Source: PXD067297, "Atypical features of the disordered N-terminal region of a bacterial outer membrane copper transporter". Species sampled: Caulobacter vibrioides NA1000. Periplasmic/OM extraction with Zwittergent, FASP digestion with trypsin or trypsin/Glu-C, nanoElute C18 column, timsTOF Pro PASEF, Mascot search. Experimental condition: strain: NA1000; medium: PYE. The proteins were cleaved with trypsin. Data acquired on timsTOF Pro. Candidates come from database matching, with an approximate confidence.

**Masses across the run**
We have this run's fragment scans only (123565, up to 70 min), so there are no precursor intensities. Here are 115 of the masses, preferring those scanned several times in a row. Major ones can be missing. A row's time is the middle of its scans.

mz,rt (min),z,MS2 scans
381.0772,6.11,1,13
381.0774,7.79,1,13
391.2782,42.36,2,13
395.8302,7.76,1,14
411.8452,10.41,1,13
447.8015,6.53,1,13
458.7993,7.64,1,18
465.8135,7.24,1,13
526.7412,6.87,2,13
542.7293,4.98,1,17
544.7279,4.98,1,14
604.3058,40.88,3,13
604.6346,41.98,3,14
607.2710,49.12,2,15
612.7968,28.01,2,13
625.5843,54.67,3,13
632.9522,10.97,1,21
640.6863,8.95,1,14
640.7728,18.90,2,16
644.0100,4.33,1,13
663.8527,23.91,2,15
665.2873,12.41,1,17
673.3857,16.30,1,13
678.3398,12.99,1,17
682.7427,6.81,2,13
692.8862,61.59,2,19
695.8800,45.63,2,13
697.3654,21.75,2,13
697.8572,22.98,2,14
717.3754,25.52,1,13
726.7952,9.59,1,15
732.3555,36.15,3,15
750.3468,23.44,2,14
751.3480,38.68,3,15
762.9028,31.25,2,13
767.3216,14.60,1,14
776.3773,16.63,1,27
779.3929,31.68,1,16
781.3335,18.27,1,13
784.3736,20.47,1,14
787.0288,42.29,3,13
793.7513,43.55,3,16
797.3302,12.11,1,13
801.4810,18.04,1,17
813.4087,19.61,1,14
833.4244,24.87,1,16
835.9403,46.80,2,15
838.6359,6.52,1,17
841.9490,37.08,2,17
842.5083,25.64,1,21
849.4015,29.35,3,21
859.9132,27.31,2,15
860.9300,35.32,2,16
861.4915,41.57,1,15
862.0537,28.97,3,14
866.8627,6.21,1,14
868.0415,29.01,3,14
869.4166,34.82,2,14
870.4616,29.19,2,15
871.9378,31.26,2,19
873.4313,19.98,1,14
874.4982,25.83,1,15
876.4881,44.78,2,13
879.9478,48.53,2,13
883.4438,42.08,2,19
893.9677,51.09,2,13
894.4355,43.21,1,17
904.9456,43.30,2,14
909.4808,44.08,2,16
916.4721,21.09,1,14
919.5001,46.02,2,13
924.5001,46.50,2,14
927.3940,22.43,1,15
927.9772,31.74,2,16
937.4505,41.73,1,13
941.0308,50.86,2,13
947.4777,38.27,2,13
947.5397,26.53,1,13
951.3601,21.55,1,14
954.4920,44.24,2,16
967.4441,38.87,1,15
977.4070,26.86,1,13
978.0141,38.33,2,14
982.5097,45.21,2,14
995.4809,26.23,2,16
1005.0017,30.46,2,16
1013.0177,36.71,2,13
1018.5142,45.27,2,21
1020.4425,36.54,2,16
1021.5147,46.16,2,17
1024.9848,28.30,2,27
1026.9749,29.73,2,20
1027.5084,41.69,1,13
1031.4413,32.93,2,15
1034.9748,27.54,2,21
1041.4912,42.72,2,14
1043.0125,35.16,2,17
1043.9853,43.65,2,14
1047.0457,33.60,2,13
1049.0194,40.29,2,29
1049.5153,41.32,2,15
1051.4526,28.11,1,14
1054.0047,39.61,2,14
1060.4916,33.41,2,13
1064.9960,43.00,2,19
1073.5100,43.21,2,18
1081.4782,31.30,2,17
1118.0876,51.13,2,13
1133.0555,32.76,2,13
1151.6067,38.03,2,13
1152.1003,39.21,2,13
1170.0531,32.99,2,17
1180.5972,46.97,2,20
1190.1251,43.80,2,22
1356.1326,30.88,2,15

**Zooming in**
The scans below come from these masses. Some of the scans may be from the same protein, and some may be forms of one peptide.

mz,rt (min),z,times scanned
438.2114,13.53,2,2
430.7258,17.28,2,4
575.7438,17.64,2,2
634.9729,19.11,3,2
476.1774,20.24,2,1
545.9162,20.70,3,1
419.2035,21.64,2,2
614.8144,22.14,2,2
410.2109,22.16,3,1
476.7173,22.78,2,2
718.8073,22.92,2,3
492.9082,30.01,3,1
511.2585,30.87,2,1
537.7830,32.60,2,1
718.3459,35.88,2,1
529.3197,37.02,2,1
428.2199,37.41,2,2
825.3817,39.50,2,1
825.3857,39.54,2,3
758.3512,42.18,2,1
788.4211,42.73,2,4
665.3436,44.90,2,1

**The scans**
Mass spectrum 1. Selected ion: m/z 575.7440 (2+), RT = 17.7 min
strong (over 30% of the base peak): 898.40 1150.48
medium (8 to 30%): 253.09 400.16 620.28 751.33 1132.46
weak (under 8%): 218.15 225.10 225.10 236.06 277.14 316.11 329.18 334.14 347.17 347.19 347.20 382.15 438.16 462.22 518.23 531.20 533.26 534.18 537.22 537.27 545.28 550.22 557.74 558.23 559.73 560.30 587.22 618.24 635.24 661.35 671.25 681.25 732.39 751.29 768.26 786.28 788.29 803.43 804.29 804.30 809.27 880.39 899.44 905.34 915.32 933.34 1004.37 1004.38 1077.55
Annotation: 218.15 (y2 +AK), 347.19 (y3 +E), 462.22 (y4 +D), 533.26 (y5 +A), 620.28 (y6 +S), 751.33 (y7 +M), 898.40 (y8 +F), 518.23 (y9²⁺ +H), 253.09 (b2 +DH), 400.16 (b3 +F), 531.20 (b4 +M), 618.24 (b5 +S), 804.30 (b7 +AD), 933.34 (b8 +E), 1004.37 (b9 +A), 329.18 (y3-H2O), 880.39 (y8-H2O), 382.15 (b3-H2O), 671.25 (b6-H2O), 786.28 (b7-H2O), 915.32 (b8-H2O), 225.10 (a2), 905.34 (a8), 1150.48 (precursor), 316.11 (int(ADE))
Potential peptides:
1) DHFMSADEAK (prob. 0.99)

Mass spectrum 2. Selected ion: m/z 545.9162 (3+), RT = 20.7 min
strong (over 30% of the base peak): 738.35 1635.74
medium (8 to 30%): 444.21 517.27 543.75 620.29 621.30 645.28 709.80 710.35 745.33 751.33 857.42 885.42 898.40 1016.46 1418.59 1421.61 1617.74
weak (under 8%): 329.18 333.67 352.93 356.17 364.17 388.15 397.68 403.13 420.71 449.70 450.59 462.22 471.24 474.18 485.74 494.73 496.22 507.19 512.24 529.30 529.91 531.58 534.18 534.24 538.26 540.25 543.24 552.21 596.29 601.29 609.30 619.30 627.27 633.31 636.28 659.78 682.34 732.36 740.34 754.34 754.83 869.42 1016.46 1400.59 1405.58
Compared with scan 1, this peptide measures about 485.25 Da heavier. Shared peaks include scan 1's y4, y6, y7 and y8. Moved by the same mass: that scan's b2 to 738.35 (b6 here), b3 to 885.42 (b7 here), b4 to 1016.46 (b8 here), b8 to 1418.59 (b12 here).
Annotation: 462.22 (y4), 620.29 (y6 +SA), 751.33 (y7 +M), 898.40 (y8 +F), 449.70 (y8²⁺), 1421.61 (y12), 512.24 (y13³⁺ +L), 601.29 (b5), 738.35 (b6 +H), 885.42 (b7 +F), 1016.46 (b8 +M), 645.28 (b11²⁺ +SAD), 1418.59 (b12 +E), 709.80 (b12²⁺), 745.33 (b13²⁺ +A), 329.18 (y3-H2O), 444.21 (y4-H2O), 543.24 (b9-H2O²⁺), 636.28 (b11-H2O²⁺), 1400.59 (b12-H2O), 710.35 (a6), 857.42 (a7), 540.25 (precursor-NH3³⁺), 1635.74 (precursor), 543.75 (b9-H2O²⁺ 13C)
Potential peptides:
1) TLDRDHFMSADEAK (prob. 0.99)

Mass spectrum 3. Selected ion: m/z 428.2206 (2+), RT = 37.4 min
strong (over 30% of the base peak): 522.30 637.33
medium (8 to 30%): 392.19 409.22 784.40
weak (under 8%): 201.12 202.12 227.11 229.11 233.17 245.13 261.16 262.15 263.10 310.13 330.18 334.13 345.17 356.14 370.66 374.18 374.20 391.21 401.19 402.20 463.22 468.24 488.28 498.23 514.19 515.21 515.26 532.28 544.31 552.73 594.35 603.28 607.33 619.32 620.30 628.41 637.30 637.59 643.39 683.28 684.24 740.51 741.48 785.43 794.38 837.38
Annotation: 262.15 (y2 +SR), 409.22 (y3 +F), 522.30 (y4 +I), 637.33 (y5 +D), 784.40 (y6 +F), 334.13 (b3 +AFD), 392.19 (y3-NH3), 619.32 (y5-H2O), 620.30 (y5-NH3), 233.17 (int(IF-CO)), 261.16 (int(IF)), 263.10 (int(FD)), 463.22 (int(DIFS))
Potential peptides:
1) AFDIFSR (prob. 0.99)

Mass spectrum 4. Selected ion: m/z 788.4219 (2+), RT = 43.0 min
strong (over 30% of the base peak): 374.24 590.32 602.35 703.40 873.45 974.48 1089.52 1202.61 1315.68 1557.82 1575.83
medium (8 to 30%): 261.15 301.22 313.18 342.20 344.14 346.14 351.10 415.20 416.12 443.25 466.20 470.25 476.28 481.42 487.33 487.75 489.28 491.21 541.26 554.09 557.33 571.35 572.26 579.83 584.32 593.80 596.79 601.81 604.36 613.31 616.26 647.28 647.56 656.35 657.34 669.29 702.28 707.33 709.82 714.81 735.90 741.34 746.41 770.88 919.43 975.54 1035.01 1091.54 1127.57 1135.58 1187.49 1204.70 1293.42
Annotation: 873.45 (y9), 974.48 (y10 +T), 487.75 (y10²⁺), 1089.52 (y11 +D), 1202.61 (y12 +I), 601.81 (y12²⁺), 1315.68 (y13 +L), 374.24 (b3 +FIL), 487.33 (b4 +I), 602.35 (b5 +D), 703.40 (b6 +T), 443.25 (y4-NH3), 1575.83 (precursor), 342.20 (int(LID))
Potential peptides:
1) FILIDTPGGDSAITR (prob. 0.80)

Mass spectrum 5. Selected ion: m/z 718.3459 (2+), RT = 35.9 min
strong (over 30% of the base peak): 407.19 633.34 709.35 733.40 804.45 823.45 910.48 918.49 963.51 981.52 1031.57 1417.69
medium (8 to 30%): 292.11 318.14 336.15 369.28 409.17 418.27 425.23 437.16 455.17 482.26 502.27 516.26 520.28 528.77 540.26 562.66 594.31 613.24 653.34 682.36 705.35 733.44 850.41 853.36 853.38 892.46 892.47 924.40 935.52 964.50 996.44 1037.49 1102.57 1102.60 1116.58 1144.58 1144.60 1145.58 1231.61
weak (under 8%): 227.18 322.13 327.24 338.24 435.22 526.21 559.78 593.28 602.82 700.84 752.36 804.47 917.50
Annotation: 292.11 (y3 +SGE), 455.17 (y4 +Y), 526.21 (y5 +A), 613.24 (y6 +S), 540.26 (b5), 653.34 (b6 +L), 823.45 (b8 +GL), 910.48 (b9 +S), 981.52 (b10 +A), 1144.58 (b11 +Y), 1231.61 (b12 +S), 437.16 (y4-H2O), 435.22 (b4-H2O), 892.47 (b9-H2O), 963.51 (b10-H2O), 482.26 (b10-H2O²⁺), 1116.58 (a11), 709.35 (precursor-H2O²⁺), 409.17 (int(SAYS)), 1145.58 (b11 13C)
Potential peptides:
1) ALMHSLGLSAYSGE (prob. 0.99)

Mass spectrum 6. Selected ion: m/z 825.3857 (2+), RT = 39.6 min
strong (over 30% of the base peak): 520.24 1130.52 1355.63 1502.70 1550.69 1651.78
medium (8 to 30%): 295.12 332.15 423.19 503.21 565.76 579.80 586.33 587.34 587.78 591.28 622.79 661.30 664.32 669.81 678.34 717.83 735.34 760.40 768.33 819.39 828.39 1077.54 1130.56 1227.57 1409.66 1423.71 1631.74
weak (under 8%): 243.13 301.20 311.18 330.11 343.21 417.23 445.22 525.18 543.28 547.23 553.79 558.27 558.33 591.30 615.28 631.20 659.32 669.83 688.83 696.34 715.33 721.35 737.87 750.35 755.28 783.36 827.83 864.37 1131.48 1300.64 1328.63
Annotation: 295.12 (y2 +FE), 423.19 (y3 +Q), 520.24 (y4 +P), 591.28 (y5 +A), 1550.69 (y13), 311.18 (b3 +VPN), 586.33 (b5 +KF), 1130.52 (b10), 565.76 (b10²⁺), 1227.57 (b11 +P), 1355.63 (b12 +Q), 1502.70 (b13 +F), 503.21 (y4-NH3), 661.30 (y11-H2O²⁺), 669.81 (b12-NH3²⁺)
Potential peptides:
1) VPNKFDGWDAPQFE (prob. 0.99)

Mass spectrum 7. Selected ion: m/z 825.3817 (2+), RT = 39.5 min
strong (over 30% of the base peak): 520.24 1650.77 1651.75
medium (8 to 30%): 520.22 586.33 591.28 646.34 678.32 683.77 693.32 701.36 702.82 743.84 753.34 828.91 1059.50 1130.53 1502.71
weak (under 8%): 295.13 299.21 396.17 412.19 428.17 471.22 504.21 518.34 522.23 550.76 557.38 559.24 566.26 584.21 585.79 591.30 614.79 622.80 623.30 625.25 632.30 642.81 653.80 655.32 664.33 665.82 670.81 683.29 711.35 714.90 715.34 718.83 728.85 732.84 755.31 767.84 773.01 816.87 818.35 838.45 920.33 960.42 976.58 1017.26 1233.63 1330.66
Same precursor as scan 6 and at about the same time. Shared peaks include scan 6's b5, b10, b13, y2, y4 and y5.
Annotation: 295.13 (y2 +FE), 520.24 (y4 +PQ), 591.28 (y5 +A), 586.33 (b5), 701.36 (b6 +D), 1059.50 (b9 +GWD), 1130.53 (b10 +A), 678.32 (b12²⁺ +PQ), 1502.71 (b13 +F), 816.87 (precursor-NH3²⁺), 412.19 (int(DAPQ))
Potential peptides:
1) VPNKFDGWDAPQFE (prob. 0.85)

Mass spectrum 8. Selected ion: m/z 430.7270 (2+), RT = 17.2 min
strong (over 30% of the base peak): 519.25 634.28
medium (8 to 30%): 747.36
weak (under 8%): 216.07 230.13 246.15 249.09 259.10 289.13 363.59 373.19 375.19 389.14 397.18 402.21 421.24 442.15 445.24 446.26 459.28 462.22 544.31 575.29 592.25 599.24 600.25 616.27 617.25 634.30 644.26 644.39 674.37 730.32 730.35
Annotation: 246.15 (y2 +AR), 375.19 (y3 +E), 519.25 (y5 +SG), 634.28 (y6 +D), 747.36 (y7 +L), 616.27 (y6-H2O), 617.25 (y6-NH3), 730.35 (y7-NH3)
Potential peptides:
1) LLDSGEAR (prob. 0.99)

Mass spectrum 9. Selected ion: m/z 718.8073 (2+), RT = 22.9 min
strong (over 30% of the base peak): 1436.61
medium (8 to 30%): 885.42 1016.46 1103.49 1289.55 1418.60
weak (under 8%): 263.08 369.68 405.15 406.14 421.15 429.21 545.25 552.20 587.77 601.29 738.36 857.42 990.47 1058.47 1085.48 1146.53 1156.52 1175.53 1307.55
Relative to scan 2, this peptide measures about 199.13 Da lighter. Recurring here: that scan's b5, b6, b7 and b8. Shifted by that mass: scan 2's y4 to 263.08 (y2 here), y6 to 421.15 (y4 here), y7 to 552.20 (y5 here).
Annotation: 263.08 (y2 +DE), 421.15 (y4 +SA), 552.20 (y5 +M), 601.29 (b5), 738.36 (b6 +H), 369.68 (b6²⁺), 885.42 (b7 +F), 1016.46 (b8 +M), 1103.49 (b9 +S), 587.77 (b10²⁺ +A), 1289.55 (b11 +D), 1085.48 (b9-H2O), 1156.52 (b10-H2O), 1436.61 (precursor), 405.15 (int(MSAD))
Potential peptides:
1) TLDRDHFMSADE (prob. 0.99)

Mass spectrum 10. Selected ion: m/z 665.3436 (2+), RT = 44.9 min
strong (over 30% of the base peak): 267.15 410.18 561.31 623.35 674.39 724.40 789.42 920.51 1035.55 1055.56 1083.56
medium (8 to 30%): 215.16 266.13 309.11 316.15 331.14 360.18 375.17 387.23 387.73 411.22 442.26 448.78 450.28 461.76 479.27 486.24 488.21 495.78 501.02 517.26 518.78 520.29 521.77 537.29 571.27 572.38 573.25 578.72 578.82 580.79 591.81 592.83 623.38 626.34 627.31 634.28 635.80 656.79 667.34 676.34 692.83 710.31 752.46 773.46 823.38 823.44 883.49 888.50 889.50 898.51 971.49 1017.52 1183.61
Annotation: 724.40 (y6), 920.51 (y8 +PV), 1035.55 (y9 +D), 591.81 (y10²⁺ +F), 410.18 (b3 +FFD), 1083.56 (b9), 1017.52 (y9-H2O), 267.15 (a2), 1055.56 (a9), 674.39 (int(PVVHQL))
Potential peptides:
1) FFDPVVHQLVE (prob. 0.99)

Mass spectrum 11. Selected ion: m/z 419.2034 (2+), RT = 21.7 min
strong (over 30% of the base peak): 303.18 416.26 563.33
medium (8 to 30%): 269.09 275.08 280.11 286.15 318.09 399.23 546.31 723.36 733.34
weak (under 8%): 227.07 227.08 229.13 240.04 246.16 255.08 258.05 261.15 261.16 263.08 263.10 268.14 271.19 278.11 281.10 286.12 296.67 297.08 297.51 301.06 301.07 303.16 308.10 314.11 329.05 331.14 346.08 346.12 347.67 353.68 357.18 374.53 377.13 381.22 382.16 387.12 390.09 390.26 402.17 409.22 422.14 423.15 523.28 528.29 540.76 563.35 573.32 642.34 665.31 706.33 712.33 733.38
Annotation: 246.16 (y2 +AR), 303.18 (y3 +G), 416.26 (y4 +I), 563.33 (y5 +F), 723.36 (y6 +C[+57.0215]), 275.08 (b2 +NC[+57.0215]), 422.14 (b3 +F), 229.13 (y2-NH3), 286.15 (y3-NH3), 399.23 (y4-NH3), 546.31 (y5-NH3), 706.33 (y6-NH3), 258.05 (b2-NH3)
Potential peptides:
1) NC[+57.0215]FIGAR (prob. 0.99)

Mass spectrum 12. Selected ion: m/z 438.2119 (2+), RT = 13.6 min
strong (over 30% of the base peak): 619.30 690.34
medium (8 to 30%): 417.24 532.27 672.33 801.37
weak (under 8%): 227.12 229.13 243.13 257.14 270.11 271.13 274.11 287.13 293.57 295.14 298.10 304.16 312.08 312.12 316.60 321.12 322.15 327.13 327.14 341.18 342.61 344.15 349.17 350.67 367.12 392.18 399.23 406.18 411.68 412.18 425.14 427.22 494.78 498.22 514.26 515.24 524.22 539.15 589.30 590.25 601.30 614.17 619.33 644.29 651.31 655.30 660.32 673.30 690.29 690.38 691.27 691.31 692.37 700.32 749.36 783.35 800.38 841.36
Annotation: 304.16 (y2 +ER), 417.24 (y3 +I), 532.27 (y4 +D), 619.30 (y5 +S), 690.34 (y6 +A), 344.15 (b4), 287.13 (y2-NH3), 399.23 (y3-H2O), 514.26 (y4-H2O), 515.24 (y4-NH3), 601.30 (y5-H2O), 672.33 (y6-H2O), 673.30 (y6-NH3), 800.38 (y7-H2O), 801.37 (y7-NH3), 327.13 (b4-NH3), 229.13 (a3), 243.13 (int(IE))
Potential peptides:
1) GQASDIER (prob. 0.99)

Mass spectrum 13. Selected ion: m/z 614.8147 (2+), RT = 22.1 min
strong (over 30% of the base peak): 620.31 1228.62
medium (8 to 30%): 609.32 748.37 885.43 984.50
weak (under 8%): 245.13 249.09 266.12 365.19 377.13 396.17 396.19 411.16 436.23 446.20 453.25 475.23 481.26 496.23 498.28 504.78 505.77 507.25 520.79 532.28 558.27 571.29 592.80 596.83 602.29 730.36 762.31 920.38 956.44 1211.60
Annotation: 436.23 (y4), 620.31 (y6 +PS), 748.37 (y7 +Q), 885.43 (y8 +H), 984.50 (y9 +V), 558.27 (y10²⁺ +M), 245.13 (b2 +IM), 481.26 (b4 +VH), 609.32 (b5 +Q), 730.36 (y7-H2O), 1228.62 (precursor), 266.12 (int(HQ)), 365.19 (int(VHQ)), 446.20 (int(PSGGF)), 496.23 (int(MVHQ))
Potential peptides:
1) IMVHQPSGGFR (prob. 0.99)

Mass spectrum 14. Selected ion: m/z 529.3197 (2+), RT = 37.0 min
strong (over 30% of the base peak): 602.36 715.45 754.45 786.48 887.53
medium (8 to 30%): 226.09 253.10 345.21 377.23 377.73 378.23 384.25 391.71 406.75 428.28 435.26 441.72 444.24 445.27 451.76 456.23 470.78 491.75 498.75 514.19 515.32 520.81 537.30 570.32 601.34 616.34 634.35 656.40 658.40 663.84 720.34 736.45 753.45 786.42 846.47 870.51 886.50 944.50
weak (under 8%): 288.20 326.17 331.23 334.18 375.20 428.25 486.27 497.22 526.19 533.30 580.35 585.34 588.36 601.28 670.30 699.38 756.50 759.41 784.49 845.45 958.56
Annotation: 288.20 (y2 +LR), 515.32 (y4 +NI), 602.36 (y5 +S), 715.45 (y6 +I), 786.48 (y7 +A), 887.53 (y8 +T), 958.56 (y9 +A), 585.34 (y5-NH3), 870.51 (y8-NH3), 435.26 (y8-H2O²⁺), 470.78 (y9-H2O²⁺), 520.81 (precursor-NH3²⁺), 428.25 (int(ISNI))
Potential peptides:
1) VATAISNILR (prob. 0.99)

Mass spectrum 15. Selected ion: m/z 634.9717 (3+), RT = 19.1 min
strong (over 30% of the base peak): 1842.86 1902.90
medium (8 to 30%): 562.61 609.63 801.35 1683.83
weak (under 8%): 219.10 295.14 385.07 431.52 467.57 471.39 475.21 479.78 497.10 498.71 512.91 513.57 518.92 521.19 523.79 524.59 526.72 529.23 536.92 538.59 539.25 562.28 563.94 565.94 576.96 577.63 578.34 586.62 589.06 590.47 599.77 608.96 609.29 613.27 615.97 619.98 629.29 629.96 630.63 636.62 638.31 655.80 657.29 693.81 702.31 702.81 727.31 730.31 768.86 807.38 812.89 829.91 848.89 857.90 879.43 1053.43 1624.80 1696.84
Annotation: none
Potential peptides: unidentified

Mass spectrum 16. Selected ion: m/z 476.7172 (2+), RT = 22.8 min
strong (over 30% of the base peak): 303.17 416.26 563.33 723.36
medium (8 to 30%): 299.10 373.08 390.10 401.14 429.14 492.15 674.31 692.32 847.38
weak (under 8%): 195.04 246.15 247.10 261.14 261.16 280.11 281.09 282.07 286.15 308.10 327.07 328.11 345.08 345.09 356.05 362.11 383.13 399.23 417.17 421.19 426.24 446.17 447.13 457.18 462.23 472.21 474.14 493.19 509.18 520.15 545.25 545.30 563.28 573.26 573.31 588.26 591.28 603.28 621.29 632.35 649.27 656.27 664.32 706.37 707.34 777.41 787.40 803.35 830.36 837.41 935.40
Against scan 11, the neutral mass is about 115.03 Da heavier. The peaks in common include scan 11's y2, y3, y4, y5 and y6. Moved by the same mass: that scan's b2 to 390.10 (b3 here).
Annotation: 246.15 (y2 +AR), 303.17 (y3 +G), 416.26 (y4 +I), 563.33 (y5 +F), 723.36 (y6 +C[+57.0215]), 837.41 (y7 +N), 390.10 (b3 +DNC[+57.0215]), 286.15 (y3-NH3), 399.23 (y4-NH3), 373.08 (b3-NH3), 520.15 (b4-NH3), 362.11 (a3), 261.16 (int(FI)), 280.11 (int(C[+57.0215]F-CO)), 308.10 (int(C[+57.0215]F))
Potential peptides:
1) DNC[+57.0215]FIGAR (prob. 0.99)

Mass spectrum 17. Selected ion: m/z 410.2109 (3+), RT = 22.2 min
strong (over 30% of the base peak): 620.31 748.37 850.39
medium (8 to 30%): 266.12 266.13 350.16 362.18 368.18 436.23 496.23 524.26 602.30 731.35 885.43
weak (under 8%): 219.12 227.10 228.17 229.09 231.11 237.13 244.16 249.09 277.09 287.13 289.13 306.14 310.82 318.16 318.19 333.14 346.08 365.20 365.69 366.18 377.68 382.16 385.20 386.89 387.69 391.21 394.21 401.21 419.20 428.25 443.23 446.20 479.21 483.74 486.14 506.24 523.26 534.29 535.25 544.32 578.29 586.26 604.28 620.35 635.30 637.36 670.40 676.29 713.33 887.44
Same neutral mass as scan 13, in a different charge state and at about the same time. Shared peaks include scan 13's y4, y6, y7 and y8.
Annotation: 436.23 (y4), 523.26 (y5 +S), 620.31 (y6 +P), 748.37 (y7 +Q), 885.43 (y8 +H), 362.18 (y3-NH3), 419.20 (y4-NH3), 506.24 (y5-NH3), 602.30 (y6-H2O), 731.35 (y7-NH3), 365.69 (y7-H2O²⁺), 366.18 (y7-NH3²⁺), 237.13 (int(VH)), 368.18 (int(MVH)), 446.20 (int(PSGGF)), 496.23 (int(MVHQ))
Potential peptides:
1) IMVHQPSGGFR (prob. 0.99)

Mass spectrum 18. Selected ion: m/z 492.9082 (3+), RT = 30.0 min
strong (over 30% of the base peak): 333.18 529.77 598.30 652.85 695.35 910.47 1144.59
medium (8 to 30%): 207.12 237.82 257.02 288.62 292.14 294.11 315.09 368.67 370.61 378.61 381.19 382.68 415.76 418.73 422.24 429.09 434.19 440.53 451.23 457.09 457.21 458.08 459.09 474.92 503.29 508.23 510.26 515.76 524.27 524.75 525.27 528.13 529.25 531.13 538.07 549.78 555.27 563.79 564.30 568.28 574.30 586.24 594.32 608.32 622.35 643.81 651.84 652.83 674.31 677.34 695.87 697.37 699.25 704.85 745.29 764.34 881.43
Annotation: 451.23 (y3 +FER), 598.30 (y4 +F), 697.37 (y5 +V), 910.47 (y8 +GGV), 524.27 (y9²⁺ +H), 1144.59 (y10 +P), 608.32 (y11²⁺ +A), 651.84 (y12²⁺ +S), 695.35 (y13²⁺ +S), 515.76 (y9-NH3²⁺), 563.79 (y10-H2O²⁺)
Potential peptides:
1) SSSAPHGGVVFFER (prob. 0.99)

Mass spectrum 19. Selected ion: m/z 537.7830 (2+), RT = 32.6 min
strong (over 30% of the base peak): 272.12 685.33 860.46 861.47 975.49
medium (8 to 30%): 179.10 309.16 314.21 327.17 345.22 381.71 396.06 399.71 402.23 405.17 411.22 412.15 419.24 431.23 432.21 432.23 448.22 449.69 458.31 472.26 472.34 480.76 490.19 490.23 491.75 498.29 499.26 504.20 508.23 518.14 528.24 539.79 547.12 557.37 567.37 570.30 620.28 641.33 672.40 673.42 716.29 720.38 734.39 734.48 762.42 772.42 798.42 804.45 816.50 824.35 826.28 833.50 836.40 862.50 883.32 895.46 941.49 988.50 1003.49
Annotation: 345.22 (y3 +AVR), 458.31 (y4 +I), 557.37 (y5 +V), 672.40 (y6 +D), 402.23 (y7²⁺ +M), 860.46 (y8 +G), 975.49 (y9 +D), 272.12 (b3 +VDG), 861.47 (y8 13C)
Potential peptides:
1) VDGMDVIAVR (prob. 0.99)

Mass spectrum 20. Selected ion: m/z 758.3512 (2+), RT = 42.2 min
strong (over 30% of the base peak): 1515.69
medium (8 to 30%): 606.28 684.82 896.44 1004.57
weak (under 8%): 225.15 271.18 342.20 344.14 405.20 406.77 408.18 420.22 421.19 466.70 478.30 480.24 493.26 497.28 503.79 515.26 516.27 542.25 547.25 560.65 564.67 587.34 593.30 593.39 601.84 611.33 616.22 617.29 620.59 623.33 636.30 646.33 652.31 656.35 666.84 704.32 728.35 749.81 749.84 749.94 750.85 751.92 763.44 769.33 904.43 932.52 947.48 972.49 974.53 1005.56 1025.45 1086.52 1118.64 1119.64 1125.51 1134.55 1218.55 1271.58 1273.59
Annotation: 606.28 (y5), 542.25 (y9²⁺), 1271.58 (y11 +GM), 636.30 (y11²⁺), 684.82 (y12²⁺ +P), 1025.45 (b9), 749.84 (precursor-NH3²⁺), 1515.69 (precursor)
Potential peptides:
1) FPGMYNSLDALC[+57.0215]K (prob. 0.90)

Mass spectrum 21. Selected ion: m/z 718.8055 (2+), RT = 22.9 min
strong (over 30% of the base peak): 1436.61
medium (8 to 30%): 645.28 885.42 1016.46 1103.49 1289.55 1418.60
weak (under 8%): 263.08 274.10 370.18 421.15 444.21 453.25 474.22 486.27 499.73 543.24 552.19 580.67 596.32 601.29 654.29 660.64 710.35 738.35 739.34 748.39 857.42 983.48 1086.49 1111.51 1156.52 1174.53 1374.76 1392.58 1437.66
The same precursor as scan 9 and at about the same time. The peaks in common include scan 9's b6, b7, b8, b9, b11, y2, y4 and y5.
Annotation: 263.08 (y2 +DE), 421.15 (y4 +SA), 552.19 (y5 +M), 486.27 (b4), 601.29 (b5 +D), 738.35 (b6 +H), 885.42 (b7 +F), 1016.46 (b8 +M), 1103.49 (b9 +S), 1174.53 (b10 +A), 1289.55 (b11 +D), 645.28 (b11²⁺), 499.73 (b8-H2O²⁺), 543.24 (b9-H2O²⁺), 1156.52 (b10-H2O), 710.35 (a6), 857.42 (a7), 1436.61 (precursor), 274.10 (int(SAD))
Potential peptides:
1) TLDRDHFMSADE (prob. 0.99)

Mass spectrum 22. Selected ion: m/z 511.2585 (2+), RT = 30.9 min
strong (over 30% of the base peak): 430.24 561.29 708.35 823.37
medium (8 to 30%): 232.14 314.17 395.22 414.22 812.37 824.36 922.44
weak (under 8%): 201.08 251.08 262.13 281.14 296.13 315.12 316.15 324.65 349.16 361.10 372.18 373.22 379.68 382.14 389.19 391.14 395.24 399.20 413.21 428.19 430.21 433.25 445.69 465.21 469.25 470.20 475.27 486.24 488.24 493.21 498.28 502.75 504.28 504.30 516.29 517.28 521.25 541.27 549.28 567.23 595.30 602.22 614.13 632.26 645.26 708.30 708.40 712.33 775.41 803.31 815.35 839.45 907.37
Annotation: 232.14 (y2 +GR), 430.24 (y4 +PT), 561.29 (y5 +M), 281.14 (y5²⁺), 708.35 (y6 +F), 823.37 (y7 +D), 922.44 (y8 +V), 314.17 (b3 +VVD), 413.21 (y4-NH3), 502.75 (precursor-NH3²⁺), 493.21 (int(VDFM))
Potential peptides:
1) VVDFMPTGR (prob. 0.99)

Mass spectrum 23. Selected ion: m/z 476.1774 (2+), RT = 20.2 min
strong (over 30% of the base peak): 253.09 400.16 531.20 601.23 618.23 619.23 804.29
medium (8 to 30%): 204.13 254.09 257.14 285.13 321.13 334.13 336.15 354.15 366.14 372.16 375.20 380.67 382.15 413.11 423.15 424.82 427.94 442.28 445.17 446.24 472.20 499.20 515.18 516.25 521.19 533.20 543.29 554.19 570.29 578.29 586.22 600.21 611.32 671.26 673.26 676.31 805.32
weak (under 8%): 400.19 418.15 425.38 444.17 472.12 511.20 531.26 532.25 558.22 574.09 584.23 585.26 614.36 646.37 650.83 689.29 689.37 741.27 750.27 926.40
Against scan 1, the neutral mass is about 199.13 Da lighter. The peaks in common include scan 1's b2, b3, b4, b5 and b7. Shifted by that mass: that scan's y5 to 334.13 (y3 here).
Annotation: 334.13 (y3 +ADE), 253.09 (b2 +DH), 400.16 (b3 +F), 531.20 (b4 +M), 618.23 (b5 +S), 804.29 (b7 +AD), 382.15 (b3-H2O), 600.21 (b5-H2O), 671.26 (b6-H2O), 372.16 (a3), 366.14 (int(FMS))
Potential peptides:
1) DHFMSADE (prob. 0.95)

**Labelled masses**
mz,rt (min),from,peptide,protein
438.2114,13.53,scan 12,GQASDIER,clpP
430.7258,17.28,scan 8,LLDSGEAR,dapD
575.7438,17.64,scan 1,DHFMSADEAK,clpP
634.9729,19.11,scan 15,unlabelled,-
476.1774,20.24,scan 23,DHFMSADE,clpP
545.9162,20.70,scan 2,TLDRDHFMSADEAK,clpP
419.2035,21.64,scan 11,NC[+57.0215]FIGAR,dapD
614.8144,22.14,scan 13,IMVHQPSGGFR,clpP
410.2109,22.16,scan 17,IMVHQPSGGFR,clpP
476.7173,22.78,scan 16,DNC[+57.0215]FIGAR,dapD
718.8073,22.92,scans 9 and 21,TLDRDHFMSADE,clpP
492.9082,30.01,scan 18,SSSAPHGGVVFFER,DUF2794 domain-containing protein (A0A0H3CCI8)
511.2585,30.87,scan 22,VVDFMPTGR,dnaQ
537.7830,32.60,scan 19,VDGMDVIAVR,pdhA
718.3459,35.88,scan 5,ALMHSLGLSAYSGE,mipZ
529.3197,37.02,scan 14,VATAISNILR,sapA
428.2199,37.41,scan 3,AFDIFSR,clpP
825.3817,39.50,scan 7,VPNKFDGWDAPQFE,dapD
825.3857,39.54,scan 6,VPNKFDGWDAPQFE,dapD
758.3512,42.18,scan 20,FPGMYNSLDALC[+57.0215]K,dnaQ
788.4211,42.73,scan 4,FILIDTPGGDSAITR (uncertain),"mipZ, if the peptide is right"
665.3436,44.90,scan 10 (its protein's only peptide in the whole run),FFDPVVHQLVE,TetR-family transcriptional regulator (A0A0H3C524) (rests on one peptide)

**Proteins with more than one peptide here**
- Scans 1, 2, 3, 9, 12, 13, 17, 21 and 23: 7 peptides of ATP-dependent Clp protease proteolytic subunit (clpP, B8GX16). These scans cover residues 25-31, 128-146 and 176-189 of its 209 residues.
- Scans 6, 7, 8, 11 and 16: 4 peptides of 2,3,4,5-tetrahydropyridine-2,6-dicarboxylate N-succinyltransferase (dapD, Q9ABE7). These scans cover residues 36-43, 90-103 and 184-191 of its 276 residues.
- Scans 20 and 22: 2 peptides of DNA polymerase III subunit epsilon (dnaQ, A0A0H3C3K6). These scans cover residues 30-38 and 127-139 of its 237 residues.